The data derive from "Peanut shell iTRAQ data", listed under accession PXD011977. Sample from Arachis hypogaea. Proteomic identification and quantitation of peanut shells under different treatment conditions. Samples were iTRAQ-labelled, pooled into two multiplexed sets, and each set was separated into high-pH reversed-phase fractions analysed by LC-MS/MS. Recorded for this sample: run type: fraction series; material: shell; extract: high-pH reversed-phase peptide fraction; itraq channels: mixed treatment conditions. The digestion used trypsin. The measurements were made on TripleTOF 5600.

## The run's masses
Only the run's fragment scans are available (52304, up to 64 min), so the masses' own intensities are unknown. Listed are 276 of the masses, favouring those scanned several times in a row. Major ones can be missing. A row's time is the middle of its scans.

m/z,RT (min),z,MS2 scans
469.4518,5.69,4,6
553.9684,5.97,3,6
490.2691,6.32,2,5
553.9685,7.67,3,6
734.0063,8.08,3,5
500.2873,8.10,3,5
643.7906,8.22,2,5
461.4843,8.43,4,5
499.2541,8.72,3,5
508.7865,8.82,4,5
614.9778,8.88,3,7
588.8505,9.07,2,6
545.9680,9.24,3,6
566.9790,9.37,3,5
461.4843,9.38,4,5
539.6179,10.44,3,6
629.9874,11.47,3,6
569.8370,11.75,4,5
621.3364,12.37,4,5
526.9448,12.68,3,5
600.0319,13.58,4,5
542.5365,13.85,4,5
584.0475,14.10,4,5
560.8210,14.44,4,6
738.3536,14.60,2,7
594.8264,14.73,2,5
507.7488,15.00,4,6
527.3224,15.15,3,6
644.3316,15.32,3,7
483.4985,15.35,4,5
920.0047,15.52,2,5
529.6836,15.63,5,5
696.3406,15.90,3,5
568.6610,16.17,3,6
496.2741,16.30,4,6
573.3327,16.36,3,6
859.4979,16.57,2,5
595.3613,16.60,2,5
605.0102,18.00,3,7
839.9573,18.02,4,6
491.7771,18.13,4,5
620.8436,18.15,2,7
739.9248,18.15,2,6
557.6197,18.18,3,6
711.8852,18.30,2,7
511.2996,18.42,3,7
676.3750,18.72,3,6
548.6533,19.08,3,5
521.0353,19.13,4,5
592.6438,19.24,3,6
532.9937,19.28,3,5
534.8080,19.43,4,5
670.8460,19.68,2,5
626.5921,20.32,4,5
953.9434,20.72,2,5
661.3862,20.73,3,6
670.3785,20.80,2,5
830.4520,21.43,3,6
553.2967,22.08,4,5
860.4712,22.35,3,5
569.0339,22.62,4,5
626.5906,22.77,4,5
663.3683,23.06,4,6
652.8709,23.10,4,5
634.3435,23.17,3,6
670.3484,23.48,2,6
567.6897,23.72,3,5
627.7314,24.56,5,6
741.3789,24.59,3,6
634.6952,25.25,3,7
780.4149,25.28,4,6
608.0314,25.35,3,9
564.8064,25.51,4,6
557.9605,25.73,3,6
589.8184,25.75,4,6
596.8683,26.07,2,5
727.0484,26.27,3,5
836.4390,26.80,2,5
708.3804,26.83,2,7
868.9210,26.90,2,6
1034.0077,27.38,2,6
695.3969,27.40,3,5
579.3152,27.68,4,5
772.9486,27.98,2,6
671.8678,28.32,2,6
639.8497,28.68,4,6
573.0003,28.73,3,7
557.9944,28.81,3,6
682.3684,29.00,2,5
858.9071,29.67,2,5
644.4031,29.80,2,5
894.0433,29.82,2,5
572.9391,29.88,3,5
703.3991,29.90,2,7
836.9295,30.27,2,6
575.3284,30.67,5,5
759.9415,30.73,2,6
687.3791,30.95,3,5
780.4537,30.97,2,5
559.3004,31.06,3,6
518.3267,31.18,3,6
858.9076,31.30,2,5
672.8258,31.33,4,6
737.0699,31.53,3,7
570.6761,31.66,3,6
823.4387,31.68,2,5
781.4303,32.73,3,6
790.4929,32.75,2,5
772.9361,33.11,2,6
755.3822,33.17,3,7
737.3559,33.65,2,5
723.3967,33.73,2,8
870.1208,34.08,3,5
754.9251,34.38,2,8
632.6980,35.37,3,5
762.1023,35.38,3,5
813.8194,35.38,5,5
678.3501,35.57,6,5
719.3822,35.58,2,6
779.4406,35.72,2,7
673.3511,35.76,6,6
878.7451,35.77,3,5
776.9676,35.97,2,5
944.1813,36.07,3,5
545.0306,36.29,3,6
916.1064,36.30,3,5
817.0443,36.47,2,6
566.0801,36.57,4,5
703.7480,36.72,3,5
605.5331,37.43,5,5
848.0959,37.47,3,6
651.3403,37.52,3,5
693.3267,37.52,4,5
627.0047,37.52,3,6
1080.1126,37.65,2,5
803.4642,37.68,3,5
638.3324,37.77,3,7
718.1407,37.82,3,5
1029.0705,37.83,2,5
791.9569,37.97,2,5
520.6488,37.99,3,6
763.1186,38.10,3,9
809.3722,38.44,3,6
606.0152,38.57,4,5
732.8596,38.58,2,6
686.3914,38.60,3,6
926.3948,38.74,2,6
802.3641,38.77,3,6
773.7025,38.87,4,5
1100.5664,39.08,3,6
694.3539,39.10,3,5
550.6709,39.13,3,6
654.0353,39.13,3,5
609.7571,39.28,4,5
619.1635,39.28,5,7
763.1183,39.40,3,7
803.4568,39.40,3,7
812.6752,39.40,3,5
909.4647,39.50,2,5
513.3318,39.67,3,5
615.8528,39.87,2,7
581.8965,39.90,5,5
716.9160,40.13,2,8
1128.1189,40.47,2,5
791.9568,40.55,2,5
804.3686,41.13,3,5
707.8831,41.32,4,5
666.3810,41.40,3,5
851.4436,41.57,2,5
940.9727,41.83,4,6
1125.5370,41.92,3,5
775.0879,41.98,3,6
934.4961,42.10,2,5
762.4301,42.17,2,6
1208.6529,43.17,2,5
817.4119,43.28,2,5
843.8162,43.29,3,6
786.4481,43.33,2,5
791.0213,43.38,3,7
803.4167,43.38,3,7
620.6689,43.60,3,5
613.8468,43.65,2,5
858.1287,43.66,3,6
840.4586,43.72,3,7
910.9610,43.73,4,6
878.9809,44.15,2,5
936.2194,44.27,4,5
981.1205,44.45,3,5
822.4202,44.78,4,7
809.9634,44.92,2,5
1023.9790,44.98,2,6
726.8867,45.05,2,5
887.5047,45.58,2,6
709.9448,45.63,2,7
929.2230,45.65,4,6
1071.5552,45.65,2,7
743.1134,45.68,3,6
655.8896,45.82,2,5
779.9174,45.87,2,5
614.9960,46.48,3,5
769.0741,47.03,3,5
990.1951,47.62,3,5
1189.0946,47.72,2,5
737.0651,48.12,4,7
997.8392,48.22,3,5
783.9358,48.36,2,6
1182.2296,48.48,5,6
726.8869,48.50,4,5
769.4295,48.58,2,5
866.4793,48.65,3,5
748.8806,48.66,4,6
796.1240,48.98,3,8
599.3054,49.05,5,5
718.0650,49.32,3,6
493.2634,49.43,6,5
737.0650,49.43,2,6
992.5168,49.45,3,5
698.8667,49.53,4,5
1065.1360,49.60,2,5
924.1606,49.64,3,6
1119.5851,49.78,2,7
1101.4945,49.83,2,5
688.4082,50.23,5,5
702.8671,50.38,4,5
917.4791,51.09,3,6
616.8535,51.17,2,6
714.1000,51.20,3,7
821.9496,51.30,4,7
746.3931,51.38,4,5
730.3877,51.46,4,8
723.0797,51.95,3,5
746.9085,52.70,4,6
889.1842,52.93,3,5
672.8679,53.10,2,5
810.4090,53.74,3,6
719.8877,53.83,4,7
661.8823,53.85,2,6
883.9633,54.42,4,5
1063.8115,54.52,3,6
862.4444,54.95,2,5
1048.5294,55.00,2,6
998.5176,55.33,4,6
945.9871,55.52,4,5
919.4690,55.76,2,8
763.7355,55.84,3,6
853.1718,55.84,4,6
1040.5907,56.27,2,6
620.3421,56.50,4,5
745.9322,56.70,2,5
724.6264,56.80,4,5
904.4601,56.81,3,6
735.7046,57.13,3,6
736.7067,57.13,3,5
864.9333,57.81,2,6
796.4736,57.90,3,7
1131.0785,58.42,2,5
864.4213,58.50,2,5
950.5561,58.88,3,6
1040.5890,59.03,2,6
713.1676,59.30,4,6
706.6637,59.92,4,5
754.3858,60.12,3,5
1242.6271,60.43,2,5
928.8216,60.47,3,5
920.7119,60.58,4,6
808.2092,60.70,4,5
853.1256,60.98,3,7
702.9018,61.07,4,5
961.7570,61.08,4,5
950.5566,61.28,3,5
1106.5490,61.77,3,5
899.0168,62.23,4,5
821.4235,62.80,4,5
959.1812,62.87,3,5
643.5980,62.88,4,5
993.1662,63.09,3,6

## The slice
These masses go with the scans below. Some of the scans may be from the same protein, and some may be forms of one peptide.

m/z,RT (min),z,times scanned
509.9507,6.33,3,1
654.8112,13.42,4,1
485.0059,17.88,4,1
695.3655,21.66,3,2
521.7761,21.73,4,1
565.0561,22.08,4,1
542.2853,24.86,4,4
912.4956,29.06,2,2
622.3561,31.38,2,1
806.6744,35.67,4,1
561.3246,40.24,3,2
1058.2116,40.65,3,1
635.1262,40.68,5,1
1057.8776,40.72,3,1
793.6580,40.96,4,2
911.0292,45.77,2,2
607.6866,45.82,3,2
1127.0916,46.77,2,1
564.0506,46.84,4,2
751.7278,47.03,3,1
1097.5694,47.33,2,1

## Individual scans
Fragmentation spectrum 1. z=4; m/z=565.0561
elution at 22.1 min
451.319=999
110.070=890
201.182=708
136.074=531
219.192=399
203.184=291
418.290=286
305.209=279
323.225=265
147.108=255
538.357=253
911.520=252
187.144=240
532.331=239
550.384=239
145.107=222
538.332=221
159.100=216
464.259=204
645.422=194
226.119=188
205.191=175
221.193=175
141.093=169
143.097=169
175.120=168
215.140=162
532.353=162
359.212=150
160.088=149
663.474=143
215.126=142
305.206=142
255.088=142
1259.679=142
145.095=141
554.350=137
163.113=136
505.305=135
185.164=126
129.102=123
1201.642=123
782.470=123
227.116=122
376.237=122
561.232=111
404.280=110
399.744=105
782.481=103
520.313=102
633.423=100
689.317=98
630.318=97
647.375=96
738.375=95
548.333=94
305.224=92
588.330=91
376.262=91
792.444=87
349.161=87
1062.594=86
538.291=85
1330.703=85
Peak annotations: {"451.319": "y1 +K[iTRAQ8plex]", "538.357": "y2 +S", "399.744": "y4++ +LM[Oxidation]", "464.259": "y5++ +E", "738.375": "y10++", "418.290": "b1 +[iTRAQ8plex]-L", "532.331": "b2 +N", "645.422": "b3 +I", "782.481": "b4 +H", "911.520": "b5 +E", "1259.679": "b8 +YQG", "1330.703": "b9 +A", "110.070": "imm. H", "136.074": "imm. Y"}
Potential peptides:
  [iTRAQ8plex]-LNIHEYQGAELM[Oxidation]SK[iTRAQ8plex] (confidence 98%)
From: Succinate--CoA ligase [ADP-forming] subunit beta, mitochondrial (Ahy_B02g058726, A0A445AFA1)

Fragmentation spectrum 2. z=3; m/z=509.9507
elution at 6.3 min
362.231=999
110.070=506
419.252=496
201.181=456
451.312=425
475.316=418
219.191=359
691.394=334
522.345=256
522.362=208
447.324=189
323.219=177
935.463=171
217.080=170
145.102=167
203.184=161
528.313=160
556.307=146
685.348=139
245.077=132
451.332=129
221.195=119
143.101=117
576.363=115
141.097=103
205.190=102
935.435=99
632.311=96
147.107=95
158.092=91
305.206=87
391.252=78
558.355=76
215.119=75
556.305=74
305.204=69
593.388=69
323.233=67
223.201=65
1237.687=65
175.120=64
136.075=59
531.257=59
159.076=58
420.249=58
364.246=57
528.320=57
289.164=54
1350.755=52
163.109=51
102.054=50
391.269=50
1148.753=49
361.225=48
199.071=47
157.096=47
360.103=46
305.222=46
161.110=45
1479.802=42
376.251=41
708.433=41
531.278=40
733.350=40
Peak annotations: {"451.312": "y1 +K[iTRAQ8plex]", "522.362": "y2 +A", "593.388": "y3 +A", "708.433": "y4 +D", "362.231": "b1 +[iTRAQ8plex]-G", "475.316": "b2 +I", "576.363": "b3 +T", "691.394": "b4 +D", "935.463": "b6 +ED", "558.355": "b3-H2O", "447.324": "a2", "360.103": "internal-DED", "102.054": "imm. E"}
Potential peptides:
  [iTRAQ8plex]-GITDEDAAK[iTRAQ8plex] (confidence 99%)
From: Succinate--CoA ligase [ADP-forming] subunit beta, mitochondrial (Ahy_B02g058726, A0A445AFA1)

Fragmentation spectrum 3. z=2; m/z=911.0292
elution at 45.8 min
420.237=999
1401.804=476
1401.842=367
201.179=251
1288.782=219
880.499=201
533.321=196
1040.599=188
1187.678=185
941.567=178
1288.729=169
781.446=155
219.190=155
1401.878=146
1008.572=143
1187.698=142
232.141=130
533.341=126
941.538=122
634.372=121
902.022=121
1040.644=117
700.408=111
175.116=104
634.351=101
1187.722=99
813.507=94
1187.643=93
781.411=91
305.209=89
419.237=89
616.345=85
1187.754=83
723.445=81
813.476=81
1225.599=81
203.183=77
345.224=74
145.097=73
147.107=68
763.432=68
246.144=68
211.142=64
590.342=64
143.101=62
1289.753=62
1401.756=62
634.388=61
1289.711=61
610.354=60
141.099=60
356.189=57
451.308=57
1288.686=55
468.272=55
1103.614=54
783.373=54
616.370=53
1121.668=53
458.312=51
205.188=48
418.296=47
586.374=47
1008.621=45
Peak annotations: {"175.116": "y1 +R", "232.141": "y2 +G", "345.224": "y3 +I", "458.312": "y4 +L", "586.374": "y5 +Q", "700.408": "y6 +N", "813.507": "y7 +L", "941.538": "y8 +Q", "1187.698": "y10 +FV", "1288.729": "y11 +T", "1401.804": "y12 +L", "420.237": "b1 +[iTRAQ8plex]-D", "533.321": "b2 +L", "634.372": "b3 +T", "781.446": "b4 +F", "880.499": "b5 +V", "1008.572": "b6 +Q", "1121.668": "b7 +L", "616.370": "b3-H2O", "763.432": "b4-H2O", "902.022": "parent-H2O++"}
Potential peptides:
  [iTRAQ8plex]-DLTFVQLNQLIGR (confidence 99%)
From: Peptidase M16C associated domain-containing protein (Ahy_A09g044769, A0A445BKQ6)

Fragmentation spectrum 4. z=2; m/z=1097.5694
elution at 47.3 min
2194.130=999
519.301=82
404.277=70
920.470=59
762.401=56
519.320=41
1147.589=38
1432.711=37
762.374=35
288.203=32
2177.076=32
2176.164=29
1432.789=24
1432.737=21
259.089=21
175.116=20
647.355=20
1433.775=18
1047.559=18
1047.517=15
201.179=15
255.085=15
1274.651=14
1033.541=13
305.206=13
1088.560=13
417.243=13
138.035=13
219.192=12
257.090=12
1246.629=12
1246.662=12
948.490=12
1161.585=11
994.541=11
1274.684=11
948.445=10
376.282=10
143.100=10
Peak annotations: {"175.116": "y1 +R", "288.203": "y2 +I", "417.243": "y3 +E", "920.470": "y8", "1033.541": "y9 +I", "1147.589": "y10 +N", "1246.662": "y11 +V", "1432.737": "y12 +W", "404.277": "b1 +[iTRAQ8plex]-V", "519.301": "b2 +D", "647.355": "b3 +Q", "762.401": "b4 +D", "948.490": "b5 +W", "1047.559": "b6 +V", "1161.585": "b7 +N", "1274.684": "b8 +I", "376.282": "a1", "1088.560": "parent-H2O++", "2194.130": "parent"}
Potential peptides:
  [iTRAQ8plex]-VDQDWVNISSSLEEIR (confidence 99%)
From: Peptidase M16C associated domain-containing protein (Ahy_A09g044769, A0A445BKQ6)

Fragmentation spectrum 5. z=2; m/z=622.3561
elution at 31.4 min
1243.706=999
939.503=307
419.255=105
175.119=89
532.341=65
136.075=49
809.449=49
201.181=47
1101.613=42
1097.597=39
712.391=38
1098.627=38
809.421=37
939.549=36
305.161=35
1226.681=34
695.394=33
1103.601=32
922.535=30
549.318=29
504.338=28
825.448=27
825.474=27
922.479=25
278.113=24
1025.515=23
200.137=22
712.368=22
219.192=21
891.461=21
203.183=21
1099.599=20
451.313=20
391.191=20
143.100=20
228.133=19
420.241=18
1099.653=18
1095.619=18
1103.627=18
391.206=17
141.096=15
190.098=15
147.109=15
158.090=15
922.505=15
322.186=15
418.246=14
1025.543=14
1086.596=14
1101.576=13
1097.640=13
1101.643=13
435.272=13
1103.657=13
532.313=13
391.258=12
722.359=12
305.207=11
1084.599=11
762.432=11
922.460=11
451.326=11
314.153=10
Peak annotations: {"175.119": "y1 +R", "322.186": "y2 +F", "435.272": "y3 +L", "549.318": "y4 +N", "712.368": "y5 +Y", "825.474": "y6 +L", "419.255": "b1 +[iTRAQ8plex]-N", "532.341": "b2 +L", "695.394": "b3 +Y", "809.449": "b4 +N", "922.535": "b5 +L", "158.090": "y1-NH3", "305.161": "y2-NH3", "418.246": "y3-NH3", "391.258": "a1", "504.338": "a2", "1243.706": "parent", "136.075": "imm. Y"}
Potential peptides:
  [iTRAQ8plex]-NLYNLFR (confidence 99%)
From: Succinate--CoA ligase [ADP-forming] subunit beta, mitochondrial (Ahy_B02g058726, A0A445AFA1)

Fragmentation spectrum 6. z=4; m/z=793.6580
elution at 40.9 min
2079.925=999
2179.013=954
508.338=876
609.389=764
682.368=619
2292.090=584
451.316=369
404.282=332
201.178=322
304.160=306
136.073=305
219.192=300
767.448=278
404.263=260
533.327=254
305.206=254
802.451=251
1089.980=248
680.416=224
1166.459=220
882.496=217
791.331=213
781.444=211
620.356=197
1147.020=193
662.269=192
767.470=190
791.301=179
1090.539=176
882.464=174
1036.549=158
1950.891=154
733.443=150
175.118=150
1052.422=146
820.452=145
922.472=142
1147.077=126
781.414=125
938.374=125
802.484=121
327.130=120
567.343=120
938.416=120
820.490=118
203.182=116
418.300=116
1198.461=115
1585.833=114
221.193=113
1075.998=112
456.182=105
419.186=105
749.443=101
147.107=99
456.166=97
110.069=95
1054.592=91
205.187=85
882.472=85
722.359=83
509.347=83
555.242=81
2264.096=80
Peak annotations: {"451.316": "y1 +K[iTRAQ8plex]", "508.338": "y2 +G", "609.389": "y3 +T", "680.416": "y4 +A", "767.448": "y5 +S", "404.282": "b1 +[iTRAQ8plex]-V", "567.343": "b2 +Y", "682.368": "b3 +D", "781.444": "b4 +V", "882.496": "b5 +T", "1950.891": "b15", "2079.925": "b16 +E", "2179.013": "b17 +V", "1089.980": "b17++", "2292.090": "b18 +L", "749.443": "y5-H2O", "2264.096": "a18", "327.130": "internal-PGGD", "555.242": "internal-PGGDEV", "110.069": "imm. H", "136.073": "imm. Y"}
Potential peptides:
  [iTRAQ8plex]-VYDVTPFMDDHPGGDEVLLSATGK[iTRAQ8plex] (confidence 99%)
From: Cytochrome b5 heme-binding domain-containing protein (Ahy_A08g037941, A0A445BS87)

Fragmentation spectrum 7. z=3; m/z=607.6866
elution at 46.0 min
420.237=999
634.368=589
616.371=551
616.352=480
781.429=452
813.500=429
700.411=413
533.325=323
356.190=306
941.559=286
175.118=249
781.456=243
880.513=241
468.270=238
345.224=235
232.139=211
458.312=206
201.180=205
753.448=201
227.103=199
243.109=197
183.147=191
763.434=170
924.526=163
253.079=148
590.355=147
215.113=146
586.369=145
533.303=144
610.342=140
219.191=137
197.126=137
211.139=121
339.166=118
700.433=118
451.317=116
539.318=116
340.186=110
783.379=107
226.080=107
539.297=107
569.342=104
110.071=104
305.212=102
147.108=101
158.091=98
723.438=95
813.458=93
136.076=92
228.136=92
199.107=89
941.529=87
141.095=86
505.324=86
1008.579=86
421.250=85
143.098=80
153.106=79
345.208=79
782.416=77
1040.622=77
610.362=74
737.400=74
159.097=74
The same neutral mass as scan 3, at another charge and at about the same time. The peaks in common include scan 3's y1, y2, y3, y4, y5, y6, y7 and y8.
Peak annotations: {"175.118": "y1 +R", "232.139": "y2 +G", "345.224": "y3 +I", "458.312": "y4 +L", "586.369": "y5 +Q", "700.411": "y6 +N", "813.500": "y7 +L", "941.559": "y8 +Q", "1040.622": "y9 +V", "420.237": "b1 +[iTRAQ8plex]-D", "533.325": "b2 +L", "634.368": "b3 +T", "781.429": "b4 +F", "880.513": "b5 +V", "1008.579": "b6 +Q", "158.091": "y1-NH3", "215.113": "y2-NH3", "569.342": "y5-NH3", "924.526": "y8-NH3", "616.352": "b3-H2O", "763.434": "b4-H2O", "505.324": "a2", "753.448": "a4", "228.136": "internal-VQ", "243.109": "internal-NQ", "305.212": "cleaved tag"}
Potential peptides:
  [iTRAQ8plex]-DLTFVQLNQLIGR (confidence 99%)
From: Peptidase M16C associated domain-containing protein (Ahy_A09g044769, A0A445BKQ6)

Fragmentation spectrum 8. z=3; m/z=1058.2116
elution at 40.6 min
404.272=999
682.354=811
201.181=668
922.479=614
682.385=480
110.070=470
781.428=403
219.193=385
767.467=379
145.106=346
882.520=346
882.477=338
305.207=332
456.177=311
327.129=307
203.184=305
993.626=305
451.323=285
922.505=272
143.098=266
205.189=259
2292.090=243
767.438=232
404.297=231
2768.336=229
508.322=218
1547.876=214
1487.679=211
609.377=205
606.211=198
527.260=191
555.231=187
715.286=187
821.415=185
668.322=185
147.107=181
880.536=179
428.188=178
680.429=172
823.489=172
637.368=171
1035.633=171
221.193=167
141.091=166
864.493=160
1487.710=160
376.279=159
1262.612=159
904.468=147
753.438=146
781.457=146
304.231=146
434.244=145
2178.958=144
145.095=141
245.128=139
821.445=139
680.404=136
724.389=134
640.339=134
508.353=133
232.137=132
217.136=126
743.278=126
Peak annotations: {"451.323": "y1 +K[iTRAQ8plex]", "609.377": "y3 +TG", "680.429": "y4 +A", "767.467": "y5 +S", "880.536": "y6 +L", "993.626": "y7 +L", "1547.876": "y13", "2768.336": "y23", "781.428": "b4", "882.477": "b5 +T", "1487.710": "b10", "2178.958": "b17", "2292.090": "b18 +L", "864.493": "b5-H2O", "376.279": "a1", "327.129": "internal-PGGD", "743.278": "internal-PFMDDH", "110.070": "imm. H"}
Potential peptides:
  [iTRAQ8plex]-VYDVTPFMDDHPGGDEVLLSATGK[iTRAQ8plex] picked at isotope +1 (confidence 90%)
From: Cytochrome b5 heme-binding domain-containing protein (Ahy_A08g037941, A0A445BS87)

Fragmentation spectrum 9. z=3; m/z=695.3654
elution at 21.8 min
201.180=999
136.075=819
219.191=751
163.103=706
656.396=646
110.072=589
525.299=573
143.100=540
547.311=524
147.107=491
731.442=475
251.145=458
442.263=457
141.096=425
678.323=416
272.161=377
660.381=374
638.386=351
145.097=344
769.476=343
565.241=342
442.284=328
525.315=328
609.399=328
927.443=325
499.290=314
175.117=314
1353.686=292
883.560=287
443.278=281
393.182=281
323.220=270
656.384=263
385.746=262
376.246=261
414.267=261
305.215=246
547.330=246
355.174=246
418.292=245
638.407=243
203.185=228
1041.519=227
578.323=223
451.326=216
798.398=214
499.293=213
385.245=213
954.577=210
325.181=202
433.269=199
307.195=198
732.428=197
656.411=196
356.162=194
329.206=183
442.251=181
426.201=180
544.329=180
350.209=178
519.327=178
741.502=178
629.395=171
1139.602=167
Peak annotations: {"175.117": "y1 +R", "565.241": "y5", "678.323": "y6 +I", "376.246": "b1 +[iTRAQ8plex]-A", "433.269": "b2 +G", "547.311": "b3 +N", "731.442": "b5 +IA", "1139.602": "b9-NH3", "519.327": "a3", "110.072": "imm. H"}
Potential peptides:
  [iTRAQ8plex]-AGNIAPQEALHIGDSMR (confidence 90%)
From: Haloacid dehalogenase-like hydrolase domain-containing protein 3 (Ahy_A04g020648, A0A445DI91)

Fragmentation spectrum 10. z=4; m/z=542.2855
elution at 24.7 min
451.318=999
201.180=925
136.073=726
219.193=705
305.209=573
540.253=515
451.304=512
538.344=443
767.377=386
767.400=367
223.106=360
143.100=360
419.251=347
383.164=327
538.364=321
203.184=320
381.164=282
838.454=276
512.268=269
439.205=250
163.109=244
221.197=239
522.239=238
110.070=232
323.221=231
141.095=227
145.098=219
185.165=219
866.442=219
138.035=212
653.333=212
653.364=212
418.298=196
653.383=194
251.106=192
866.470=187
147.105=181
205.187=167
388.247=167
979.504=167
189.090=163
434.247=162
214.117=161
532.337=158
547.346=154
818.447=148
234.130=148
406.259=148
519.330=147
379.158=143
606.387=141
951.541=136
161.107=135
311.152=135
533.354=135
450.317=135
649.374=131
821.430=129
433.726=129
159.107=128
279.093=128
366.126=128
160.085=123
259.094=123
Peak annotations: {"451.318": "y1 +K[iTRAQ8plex]", "538.344": "y2 +S", "866.442": "b5", "136.073": "imm. Y"}
Potential peptides:
  [iTRAQ8plex]-VMAEMEEYQGRSK[iTRAQ8plex] (confidence 15%)
  [iTRAQ8plex]-NITK[iTRAQ8plex]EHTDPSGMDI (confidence 10%)
The evidence is split between these peptides.
From: Protein FAR1-RELATED SEQUENCE (Ahy_Scaffold6g108072, A0A444WPR4), if the peptide is right

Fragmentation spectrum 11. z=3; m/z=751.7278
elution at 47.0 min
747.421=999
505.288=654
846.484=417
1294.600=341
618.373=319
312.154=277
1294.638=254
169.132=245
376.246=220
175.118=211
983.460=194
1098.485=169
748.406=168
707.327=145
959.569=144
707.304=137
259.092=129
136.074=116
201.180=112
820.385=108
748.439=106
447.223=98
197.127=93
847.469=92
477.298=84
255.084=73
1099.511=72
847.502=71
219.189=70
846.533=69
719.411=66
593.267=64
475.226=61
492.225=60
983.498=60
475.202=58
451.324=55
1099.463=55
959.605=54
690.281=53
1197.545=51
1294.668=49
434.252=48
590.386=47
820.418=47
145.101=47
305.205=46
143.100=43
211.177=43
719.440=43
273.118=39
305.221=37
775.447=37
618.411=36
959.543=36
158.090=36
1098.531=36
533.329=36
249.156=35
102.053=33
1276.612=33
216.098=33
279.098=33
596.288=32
Peak annotations: {"175.118": "y1 +R", "492.225": "y4 +AMD", "593.267": "y5 +T", "707.304": "y6 +N", "820.385": "y7 +I", "983.460": "y8 +Y", "1098.485": "y9 +D", "1197.545": "y10 +V", "1294.600": "y11 +P", "376.246": "b1 +[iTRAQ8plex]-A", "505.288": "b2 +E", "618.373": "b3 +I", "747.421": "b4 +E", "846.484": "b5 +V", "959.569": "b6 +I", "158.090": "y1-NH3", "273.118": "y2-NH3", "475.202": "y4-NH3", "690.281": "y6-NH3", "1276.612": "y11-H2O", "477.298": "a2", "590.386": "a3", "169.132": "internal-PV-CO", "197.127": "internal-PV", "216.098": "internal-NT", "279.098": "internal-DY", "312.154": "internal-PVD", "102.053": "imm. E", "136.074": "imm. Y"}
Potential peptides:
  [iTRAQ8plex]-AEIEVIPVDYINTAMDR (confidence 99%)
From: mannitol dehydrogenase (Ahy_Scaffold1g107482, A0A444WW01)

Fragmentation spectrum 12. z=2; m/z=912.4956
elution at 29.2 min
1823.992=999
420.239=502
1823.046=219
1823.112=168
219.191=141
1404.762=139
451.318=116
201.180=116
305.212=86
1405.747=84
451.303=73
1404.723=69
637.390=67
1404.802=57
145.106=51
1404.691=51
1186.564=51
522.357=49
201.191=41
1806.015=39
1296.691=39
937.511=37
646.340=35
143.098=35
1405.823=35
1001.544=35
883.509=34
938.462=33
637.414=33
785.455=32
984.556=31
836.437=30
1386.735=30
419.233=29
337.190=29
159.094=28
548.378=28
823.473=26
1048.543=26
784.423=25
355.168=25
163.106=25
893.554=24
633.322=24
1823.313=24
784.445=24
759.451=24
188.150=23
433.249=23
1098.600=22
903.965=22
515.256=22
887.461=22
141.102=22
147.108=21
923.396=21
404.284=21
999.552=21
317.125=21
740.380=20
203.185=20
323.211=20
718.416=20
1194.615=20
Peak annotations: {"451.318": "y1 +K[iTRAQ8plex]", "637.390": "y2 +W", "823.473": "y3 +W", "937.511": "y4 +N", "1404.762": "y8", "420.239": "b1 +[iTRAQ8plex]-D", "646.340": "b3 +PE", "887.461": "b5 +LQ", "1048.543": "y5-NH3", "1386.735": "y8-H2O", "1823.992": "parent", "159.094": "imm. W", "305.212": "cleaved tag"}
Potential peptides:
  [iTRAQ8plex]-DPELQNWWK[iTRAQ8plex] (confidence 99%)
From: Lipoxygenase (Pnlox2, Q4JME7)

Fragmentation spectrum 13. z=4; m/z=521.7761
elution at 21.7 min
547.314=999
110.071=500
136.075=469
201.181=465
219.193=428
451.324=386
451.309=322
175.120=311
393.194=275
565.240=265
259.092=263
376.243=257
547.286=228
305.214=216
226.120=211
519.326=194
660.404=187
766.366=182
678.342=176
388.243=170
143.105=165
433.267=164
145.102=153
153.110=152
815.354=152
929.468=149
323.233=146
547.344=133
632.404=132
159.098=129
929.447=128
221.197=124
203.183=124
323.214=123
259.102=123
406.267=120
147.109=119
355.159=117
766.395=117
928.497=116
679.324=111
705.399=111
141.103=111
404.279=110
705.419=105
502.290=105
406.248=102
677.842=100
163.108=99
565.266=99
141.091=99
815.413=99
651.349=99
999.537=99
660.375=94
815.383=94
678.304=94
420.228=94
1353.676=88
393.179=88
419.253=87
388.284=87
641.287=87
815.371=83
Same neutral mass as scan 9, at another charge and at about the same time. The peaks in common include that scan's b1, b2, b3, y1 and y5.
Peak annotations: {"175.120": "y1 +R", "393.194": "y3 +SM", "565.240": "y5 +GD", "815.383": "y7 +HI", "1353.676": "y12", "376.243": "b1 +[iTRAQ8plex]-A", "433.267": "b2 +G", "547.314": "b3 +N", "660.404": "b4 +I", "519.326": "a3", "632.404": "a4", "355.159": "internal-PQE", "110.071": "imm. H", "305.214": "cleaved tag"}
Potential peptides:
  [iTRAQ8plex]-AGNIAPQEALHIGDSMR (confidence 99%)
From: Haloacid dehalogenase-like hydrolase domain-containing protein 3 (Ahy_A04g020648, A0A445DI91)

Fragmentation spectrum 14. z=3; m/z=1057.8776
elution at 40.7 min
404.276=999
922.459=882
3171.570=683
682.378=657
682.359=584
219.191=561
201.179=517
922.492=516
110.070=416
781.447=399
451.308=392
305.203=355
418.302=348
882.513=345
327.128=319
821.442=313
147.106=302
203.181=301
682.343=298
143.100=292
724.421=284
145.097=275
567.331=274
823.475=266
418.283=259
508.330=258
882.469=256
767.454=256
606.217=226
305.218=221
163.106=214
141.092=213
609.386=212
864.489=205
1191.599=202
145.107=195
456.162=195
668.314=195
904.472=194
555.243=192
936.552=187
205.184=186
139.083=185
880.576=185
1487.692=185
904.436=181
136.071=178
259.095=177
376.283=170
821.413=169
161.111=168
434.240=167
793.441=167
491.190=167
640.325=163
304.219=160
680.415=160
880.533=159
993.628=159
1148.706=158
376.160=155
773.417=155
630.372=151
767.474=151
Same neutral mass as scan 6, in a different charge state and at about the same time. Shared peaks include scan 6's b1, b3, b4, y2, y3, y4 and y5.
Peak annotations: {"508.330": "y2 +GK[iTRAQ8plex]", "609.386": "y3 +T", "305.203": "y3++", "680.415": "y4 +A", "767.454": "y5 +S", "880.533": "y6 +L", "993.628": "y7 +L", "404.276": "b1 +[iTRAQ8plex]-V", "682.378": "b3 +YD", "781.447": "b4 +V", "1487.692": "b10", "864.489": "b5-H2O", "376.283": "a1", "327.128": "internal-PGGD", "555.243": "internal-PGGDEV", "606.217": "internal-PFMDD", "110.070": "imm. H"}
Potential peptides:
  [iTRAQ8plex]-VYDVTPFMDDHPGGDEVLLSATGK[iTRAQ8plex] (confidence 90%)
From: Cytochrome b5 heme-binding domain-containing protein (Ahy_A08g037941, A0A445BS87)

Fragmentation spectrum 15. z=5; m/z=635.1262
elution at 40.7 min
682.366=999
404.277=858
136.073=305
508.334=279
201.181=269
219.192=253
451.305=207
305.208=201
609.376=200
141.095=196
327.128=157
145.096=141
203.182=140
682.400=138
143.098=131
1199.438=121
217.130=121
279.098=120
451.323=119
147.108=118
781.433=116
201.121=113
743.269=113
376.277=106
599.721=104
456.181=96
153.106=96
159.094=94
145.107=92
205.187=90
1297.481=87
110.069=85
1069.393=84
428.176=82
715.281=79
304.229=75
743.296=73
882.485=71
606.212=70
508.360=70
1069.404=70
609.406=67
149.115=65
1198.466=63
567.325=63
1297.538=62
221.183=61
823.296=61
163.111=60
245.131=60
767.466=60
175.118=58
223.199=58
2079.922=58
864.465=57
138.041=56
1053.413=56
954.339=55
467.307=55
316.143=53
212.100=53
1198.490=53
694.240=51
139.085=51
The same neutral mass as scan 6, at another charge and at about the same time. Shared peaks include scan 6's b3, b4, b5, b16, y1, y2, y3 and y5.
Peak annotations: {"451.323": "y1 +K[iTRAQ8plex]", "508.334": "y2 +G", "609.376": "y3 +T", "767.466": "y5 +SA", "404.277": "b1 +[iTRAQ8plex]-V", "682.366": "b3 +YD", "781.433": "b4 +V", "882.485": "b5 +T", "2079.922": "b16", "864.465": "b5-H2O", "376.277": "a1", "212.100": "internal-PGG", "327.128": "internal-PGGD", "110.069": "imm. H", "136.073": "imm. Y", "305.208": "cleaved tag"}
Potential peptides:
  [iTRAQ8plex]-VYDVTPFMDDHPGGDEVLLSATGK[iTRAQ8plex] (confidence 90%)
From: Cytochrome b5 heme-binding domain-containing protein (Ahy_A08g037941, A0A445BS87)

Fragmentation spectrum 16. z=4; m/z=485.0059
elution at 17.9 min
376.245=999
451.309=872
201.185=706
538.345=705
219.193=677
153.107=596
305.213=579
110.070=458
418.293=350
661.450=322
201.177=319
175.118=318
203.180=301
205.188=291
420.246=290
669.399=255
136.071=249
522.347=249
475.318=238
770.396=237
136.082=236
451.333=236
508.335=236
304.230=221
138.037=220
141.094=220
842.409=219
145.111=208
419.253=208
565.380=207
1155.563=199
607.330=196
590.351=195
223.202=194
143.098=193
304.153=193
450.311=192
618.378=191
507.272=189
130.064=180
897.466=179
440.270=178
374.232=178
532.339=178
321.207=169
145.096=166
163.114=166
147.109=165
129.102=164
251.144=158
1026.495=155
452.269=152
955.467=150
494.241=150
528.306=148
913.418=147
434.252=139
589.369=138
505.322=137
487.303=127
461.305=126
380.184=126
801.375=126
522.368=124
Peak annotations: {"451.333": "y1 +K[iTRAQ8plex]", "538.345": "y2 +S", "669.399": "y3 +M", "607.330": "b5", "770.396": "b6 +Y", "955.467": "b8 +QG", "1026.495": "b9 +A", "1155.563": "b10 +E", "110.070": "imm. H"}
Potential peptides:
  LNIHEYQGAELMSK[iTRAQ8plex] (confidence 70%)
From: Succinate--CoA ligase [ADP-forming] subunit beta, mitochondrial (Ahy_B02g058726, A0A445AFA1), if the peptide is right

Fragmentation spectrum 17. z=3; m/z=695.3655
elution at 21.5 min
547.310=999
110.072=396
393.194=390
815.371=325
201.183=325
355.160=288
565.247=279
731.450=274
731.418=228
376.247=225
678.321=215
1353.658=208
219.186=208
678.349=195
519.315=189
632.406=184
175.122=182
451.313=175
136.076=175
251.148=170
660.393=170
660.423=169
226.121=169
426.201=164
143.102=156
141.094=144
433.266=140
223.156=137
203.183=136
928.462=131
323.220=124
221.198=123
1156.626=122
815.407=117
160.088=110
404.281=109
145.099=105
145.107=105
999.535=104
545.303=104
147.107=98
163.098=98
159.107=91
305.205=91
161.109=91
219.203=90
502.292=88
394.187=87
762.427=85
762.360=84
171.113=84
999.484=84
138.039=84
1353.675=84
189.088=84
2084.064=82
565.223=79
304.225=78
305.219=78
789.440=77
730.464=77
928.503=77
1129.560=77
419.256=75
Same precursor as scan 9 and at about the same time. Shared peaks include that scan's b1, b2, b3, b5, y1, y5 and y6.
Peak annotations: {"175.122": "y1 +R", "393.194": "y3 +SM", "565.247": "y5 +GD", "678.321": "y6 +I", "815.371": "y7 +H", "928.462": "y8 +L", "999.484": "y9 +A", "1353.658": "y12 +PQE", "376.247": "b1 +[iTRAQ8plex]-A", "433.266": "b2 +G", "547.310": "b3 +N", "660.393": "b4 +I", "731.450": "b5 +A", "1156.626": "b9", "519.315": "a3", "2084.064": "parent", "171.113": "internal-IG", "223.156": "internal-LH-CO", "251.148": "internal-LH", "355.160": "internal-PQE", "110.072": "imm. H"}
Potential peptides:
  [iTRAQ8plex]-AGNIAPQEALHIGDSMR (confidence 99%)
From: Haloacid dehalogenase-like hydrolase domain-containing protein 3 (Ahy_A04g020648, A0A445DI91)

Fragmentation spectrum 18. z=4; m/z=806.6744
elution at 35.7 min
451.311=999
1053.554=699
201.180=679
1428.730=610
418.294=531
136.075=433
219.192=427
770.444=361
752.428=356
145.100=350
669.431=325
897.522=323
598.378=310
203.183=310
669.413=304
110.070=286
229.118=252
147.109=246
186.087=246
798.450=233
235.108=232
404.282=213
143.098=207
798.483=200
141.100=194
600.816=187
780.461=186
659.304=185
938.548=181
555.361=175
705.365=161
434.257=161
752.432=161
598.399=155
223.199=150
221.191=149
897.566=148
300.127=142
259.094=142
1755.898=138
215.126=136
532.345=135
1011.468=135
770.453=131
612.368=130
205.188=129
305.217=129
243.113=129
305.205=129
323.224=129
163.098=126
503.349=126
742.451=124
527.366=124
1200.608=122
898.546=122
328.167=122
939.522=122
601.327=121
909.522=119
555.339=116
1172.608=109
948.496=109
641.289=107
Peak annotations: {"451.311": "y1 +K[iTRAQ8plex]", "598.378": "y2 +F", "669.431": "y3 +A", "798.450": "y4 +E", "897.522": "y5 +V", "418.294": "b1 +[iTRAQ8plex]-L", "555.361": "b2 +H", "612.368": "b3 +G", "770.444": "b5 +GT", "434.257": "b6++ +P", "938.548": "b7 +A", "1053.554": "b8 +N[Deamidated]", "1200.608": "b9 +F", "600.816": "b9++", "1428.730": "b11 +LD", "1755.898": "b15", "780.461": "y4-H2O", "752.432": "b5-H2O", "948.496": "b17-H2O++", "527.366": "a2", "742.451": "a5", "186.087": "internal-NA", "229.118": "internal-LD", "300.127": "internal-GGNA", "110.070": "imm. H"}
Potential peptides:
  [iTRAQ8plex]-LHGGTPAN[Deamidated]FLDVGGNASEGQVVEAFK[iTRAQ8plex] (confidence 90%)
From: Succinate--CoA ligase [ADP-forming] subunit beta, mitochondrial (Ahy_B02g058726, A0A445AFA1)

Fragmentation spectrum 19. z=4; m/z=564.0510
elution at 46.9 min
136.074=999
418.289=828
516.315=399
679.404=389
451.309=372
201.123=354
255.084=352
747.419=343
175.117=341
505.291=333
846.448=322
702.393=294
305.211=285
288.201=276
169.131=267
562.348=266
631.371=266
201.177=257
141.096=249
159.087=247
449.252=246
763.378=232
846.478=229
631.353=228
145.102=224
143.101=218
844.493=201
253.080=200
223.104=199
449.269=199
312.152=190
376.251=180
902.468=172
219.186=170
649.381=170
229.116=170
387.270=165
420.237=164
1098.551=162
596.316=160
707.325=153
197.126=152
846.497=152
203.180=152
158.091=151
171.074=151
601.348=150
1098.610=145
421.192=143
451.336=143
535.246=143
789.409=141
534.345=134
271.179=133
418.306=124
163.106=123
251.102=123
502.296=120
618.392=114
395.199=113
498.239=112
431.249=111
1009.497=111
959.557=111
Same neutral mass as scan 11, at another charge and at about the same time. The peaks in common include scan 11's b1, b2, b4, b5, b6 and y1.
Peak annotations: {"175.117": "y1 +R", "421.192": "y3 +MD", "707.325": "y6 +NTA", "376.251": "b1 +[iTRAQ8plex]-A", "505.291": "b2 +E", "747.419": "b4 +IE", "846.478": "b5 +V", "959.557": "b6 +I", "158.091": "y1-NH3", "312.152": "internal-PVD", "136.074": "imm. Y", "305.211": "cleaved tag"}
Potential peptides:
  [iTRAQ8plex]-AEIEVIPVDYINTAMDR (confidence 99%)
From: mannitol dehydrogenase (Ahy_Scaffold1g107482, A0A444WW01)

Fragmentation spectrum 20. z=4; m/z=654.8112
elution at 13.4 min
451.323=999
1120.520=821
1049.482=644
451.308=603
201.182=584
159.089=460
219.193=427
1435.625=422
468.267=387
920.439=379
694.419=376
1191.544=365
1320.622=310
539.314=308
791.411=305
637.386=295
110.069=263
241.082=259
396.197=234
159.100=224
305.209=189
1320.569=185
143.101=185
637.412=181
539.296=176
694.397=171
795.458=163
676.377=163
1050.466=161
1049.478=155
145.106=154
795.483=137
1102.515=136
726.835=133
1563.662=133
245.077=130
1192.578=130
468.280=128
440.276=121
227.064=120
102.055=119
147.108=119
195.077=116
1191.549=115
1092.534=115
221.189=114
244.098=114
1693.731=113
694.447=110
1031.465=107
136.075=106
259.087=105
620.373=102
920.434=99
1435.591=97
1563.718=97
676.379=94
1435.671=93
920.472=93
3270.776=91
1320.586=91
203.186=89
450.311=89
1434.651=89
Peak annotations: {"451.323": "y1 +K[iTRAQ8plex]", "637.386": "y2 +W", "694.419": "y3 +G", "795.458": "y4 +T", "468.280": "b1 +[iTRAQ8plex]-Y", "539.314": "b2 +A", "676.377": "b3 +H", "791.411": "b4 +D", "396.197": "b4++", "920.439": "b5 +E", "1049.482": "b6 +E", "1120.520": "b7 +A", "1191.549": "b8 +A", "1320.586": "b9 +E", "1435.625": "b10 +D", "1563.662": "b11 +Q", "620.373": "y2-NH3", "1031.465": "b6-H2O", "1102.515": "b7-H2O", "440.276": "a1", "227.064": "internal-DE-H2O", "245.077": "internal-DE", "102.055": "imm. E", "110.069": "imm. H", "136.075": "imm. Y", "159.089": "imm. W", "305.209": "cleaved tag"}
Potential peptides:
  [iTRAQ8plex]-YAHDEEAAEDQEETGWK[iTRAQ8plex] (confidence 99%)
From: Transmembrane 9 superfamily member (Ahy_A05g022660, A0A445D152)

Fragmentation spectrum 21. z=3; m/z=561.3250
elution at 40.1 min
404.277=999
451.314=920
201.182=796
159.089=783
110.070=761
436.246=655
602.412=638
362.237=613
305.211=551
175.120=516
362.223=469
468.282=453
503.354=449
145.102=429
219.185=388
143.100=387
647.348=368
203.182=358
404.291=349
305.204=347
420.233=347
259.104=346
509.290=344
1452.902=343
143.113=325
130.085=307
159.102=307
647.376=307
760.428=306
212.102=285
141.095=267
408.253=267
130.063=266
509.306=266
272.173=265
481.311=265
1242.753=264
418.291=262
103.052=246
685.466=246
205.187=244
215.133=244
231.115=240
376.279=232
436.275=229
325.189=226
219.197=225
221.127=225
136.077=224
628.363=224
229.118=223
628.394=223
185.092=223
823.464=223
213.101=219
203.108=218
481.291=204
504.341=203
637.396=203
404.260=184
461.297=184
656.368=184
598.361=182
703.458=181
Peak annotations: {"451.314": "y1 +K[iTRAQ8plex]", "637.396": "y2 +W", "823.464": "y3 +W", "436.246": "b1 +[iTRAQ8plex]-M", "647.348": "b3 +PN", "760.428": "b4 +I", "408.253": "a1", "159.089": "imm. W", "305.211": "cleaved tag"}
Potential peptides:
  [iTRAQ8plex]-MPNIVWWK[iTRAQ8plex] (confidence 99%)
From: Haloacid dehalogenase-like hydrolase domain-containing protein 3 (Ahy_A04g020648, A0A445DI91)

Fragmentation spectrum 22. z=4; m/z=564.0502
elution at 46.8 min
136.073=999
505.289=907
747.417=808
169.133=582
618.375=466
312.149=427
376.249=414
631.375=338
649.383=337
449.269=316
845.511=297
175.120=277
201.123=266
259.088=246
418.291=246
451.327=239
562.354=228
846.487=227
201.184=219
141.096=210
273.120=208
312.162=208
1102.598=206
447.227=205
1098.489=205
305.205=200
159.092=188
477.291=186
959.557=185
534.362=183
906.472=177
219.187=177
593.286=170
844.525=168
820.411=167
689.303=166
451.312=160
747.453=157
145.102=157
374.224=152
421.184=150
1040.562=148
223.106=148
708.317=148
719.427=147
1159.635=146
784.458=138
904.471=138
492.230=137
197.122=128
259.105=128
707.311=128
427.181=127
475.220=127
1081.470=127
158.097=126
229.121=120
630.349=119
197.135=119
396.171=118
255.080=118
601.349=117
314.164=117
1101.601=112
Same precursor as scan 19 and at about the same time. Shared peaks include that scan's b1, b2, b4, b5, b6, y1, y3 and y6.
Peak annotations: {"175.120": "y1 +R", "421.184": "y3 +MD", "492.230": "y4 +A", "707.311": "y6 +NT", "820.411": "y7 +I", "1098.489": "y9 +DY", "376.249": "b1 +[iTRAQ8plex]-A", "505.289": "b2 +E", "618.375": "b3 +I", "747.417": "b4 +E", "846.487": "b5 +V", "959.557": "b6 +I", "273.120": "y2-NH3", "689.303": "y6-H2O", "1081.470": "y9-NH3", "477.291": "a2", "719.427": "a4", "475.220": "internal-PVDY", "136.073": "imm. Y"}
Potential peptides:
  [iTRAQ8plex]-AEIEVIPVDYINTAMDR (confidence 99%)
From: mannitol dehydrogenase (Ahy_Scaffold1g107482, A0A444WW01)

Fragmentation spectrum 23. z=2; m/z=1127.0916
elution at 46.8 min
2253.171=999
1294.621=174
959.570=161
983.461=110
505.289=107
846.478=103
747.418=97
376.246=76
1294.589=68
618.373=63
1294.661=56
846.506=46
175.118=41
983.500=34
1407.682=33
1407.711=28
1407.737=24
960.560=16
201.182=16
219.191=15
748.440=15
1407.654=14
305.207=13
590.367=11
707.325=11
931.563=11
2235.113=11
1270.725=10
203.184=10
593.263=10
Same neutral mass as scan 22, at another charge and at about the same time. The peaks in common include scan 22's b1, b2, b3, b4, b5, b6, y1 and y6.
Peak annotations: {"175.118": "y1 +R", "593.263": "y5", "707.325": "y6 +N", "983.461": "y8 +YI", "1294.621": "y11 +PVD", "1407.682": "y12 +I", "376.246": "b1 +[iTRAQ8plex]-A", "505.289": "b2 +E", "618.373": "b3 +I", "747.418": "b4 +E", "846.478": "b5 +V", "959.570": "b6 +I", "1270.725": "b9 +PVD", "2253.171": "parent"}
Potential peptides:
  [iTRAQ8plex]-AEIEVIPVDYINTAMDR (confidence 99%)
From: mannitol dehydrogenase (Ahy_Scaffold1g107482, A0A444WW01)

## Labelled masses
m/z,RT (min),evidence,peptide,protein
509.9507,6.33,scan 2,[iTRAQ8plex]-GITDEDAAK[iTRAQ8plex],"Succinate--CoA ligase [ADP-forming] subunit beta, mitochondrial (A0A445AFA1)"
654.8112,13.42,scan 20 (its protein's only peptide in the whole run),[iTRAQ8plex]-YAHDEEAAEDQEETGWK[iTRAQ8plex],Transmembrane 9 superfamily member (A0A445D152) (rests on one peptide)
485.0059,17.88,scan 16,LNIHEYQGAELMSK[iTRAQ8plex] (uncertain),"Succinate--CoA ligase [ADP-forming] subunit beta, mitochondrial (A0A445AFA1), if the peptide is right"
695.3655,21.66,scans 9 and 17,[iTRAQ8plex]-AGNIAPQEALHIGDSMR,Haloacid dehalogenase-like hydrolase domain-containing protein 3 (A0A445DI91)
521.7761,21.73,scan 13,[iTRAQ8plex]-AGNIAPQEALHIGDSMR,Haloacid dehalogenase-like hydrolase domain-containing protein 3 (A0A445DI91)
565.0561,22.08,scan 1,[iTRAQ8plex]-LNIHEYQGAELM[Oxidation]SK[iTRAQ8plex],"Succinate--CoA ligase [ADP-forming] subunit beta, mitochondrial (A0A445AFA1)"
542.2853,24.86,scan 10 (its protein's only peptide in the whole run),[iTRAQ8plex]-VMAEMEEYQGRSK[iTRAQ8plex] (only a guess),"Protein FAR1-RELATED SEQUENCE (A0A444WPR4), if the peptide is right (rests on one peptide)"
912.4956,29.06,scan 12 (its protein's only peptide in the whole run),[iTRAQ8plex]-DPELQNWWK[iTRAQ8plex],Pnlox2 (rests on one peptide)
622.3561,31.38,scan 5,[iTRAQ8plex]-NLYNLFR,"Succinate--CoA ligase [ADP-forming] subunit beta, mitochondrial (A0A445AFA1)"
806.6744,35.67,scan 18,[iTRAQ8plex]-LHGGTPAN[Deamidated]FLDVGGNASEGQVVEAFK[iTRAQ8plex],"Succinate--CoA ligase [ADP-forming] subunit beta, mitochondrial (A0A445AFA1)"
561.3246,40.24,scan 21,[iTRAQ8plex]-MPNIVWWK[iTRAQ8plex],Haloacid dehalogenase-like hydrolase domain-containing protein 3 (A0A445DI91)
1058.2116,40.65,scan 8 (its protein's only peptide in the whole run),[iTRAQ8plex]-VYDVTPFMDDHPGGDEVLLSATGK[iTRAQ8plex] picked at isotope +1,Cytochrome b5 heme-binding domain-containing protein (A0A445BS87) (rests on one peptide)
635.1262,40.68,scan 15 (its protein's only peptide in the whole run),[iTRAQ8plex]-VYDVTPFMDDHPGGDEVLLSATGK[iTRAQ8plex],Cytochrome b5 heme-binding domain-containing protein (A0A445BS87) (rests on one peptide)
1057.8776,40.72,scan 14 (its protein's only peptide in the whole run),[iTRAQ8plex]-VYDVTPFMDDHPGGDEVLLSATGK[iTRAQ8plex],Cytochrome b5 heme-binding domain-containing protein (A0A445BS87) (rests on one peptide)
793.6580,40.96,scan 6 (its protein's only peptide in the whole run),[iTRAQ8plex]-VYDVTPFMDDHPGGDEVLLSATGK[iTRAQ8plex],Cytochrome b5 heme-binding domain-containing protein (A0A445BS87) (rests on one peptide)
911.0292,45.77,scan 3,[iTRAQ8plex]-DLTFVQLNQLIGR,Peptidase M16C associated domain-containing protein (A0A445BKQ6)
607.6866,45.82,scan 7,[iTRAQ8plex]-DLTFVQLNQLIGR,Peptidase M16C associated domain-containing protein (A0A445BKQ6)
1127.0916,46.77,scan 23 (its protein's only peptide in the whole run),[iTRAQ8plex]-AEIEVIPVDYINTAMDR,mannitol dehydrogenase (A0A444WW01) (rests on one peptide)
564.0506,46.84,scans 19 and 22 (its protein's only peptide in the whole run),[iTRAQ8plex]-AEIEVIPVDYINTAMDR,mannitol dehydrogenase (A0A444WW01) (rests on one peptide)
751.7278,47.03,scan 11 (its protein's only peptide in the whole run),[iTRAQ8plex]-AEIEVIPVDYINTAMDR,mannitol dehydrogenase (A0A444WW01) (rests on one peptide)
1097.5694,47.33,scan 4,[iTRAQ8plex]-VDQDWVNISSSLEEIR,Peptidase M16C associated domain-containing protein (A0A445BKQ6)

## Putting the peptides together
- Scans 1, 2, 5 and 18: 4 peptides of Succinate--CoA ligase [ADP-forming] subunit beta, mitochondrial (Ahy_B02g058726, A0A445AFA1). These scans cover residues 28-41, 189-197, 218-224 and 313-338 of its 421 residues. Scan 16 may belong here too.
- Scans 3, 4 and 7: 2 peptides of Peptidase M16C associated domain-containing protein (Ahy_A09g044769, A0A445BKQ6). These scans cover residues 699-711 and 825-840 of its 1086 residues.
- Scans 9, 13, 17 and 21: 2 peptides of Haloacid dehalogenase-like hydrolase domain-containing protein 3 (Ahy_A04g020648, A0A445DI91). These scans cover residues 70-77 and 185-201 of its 253 residues.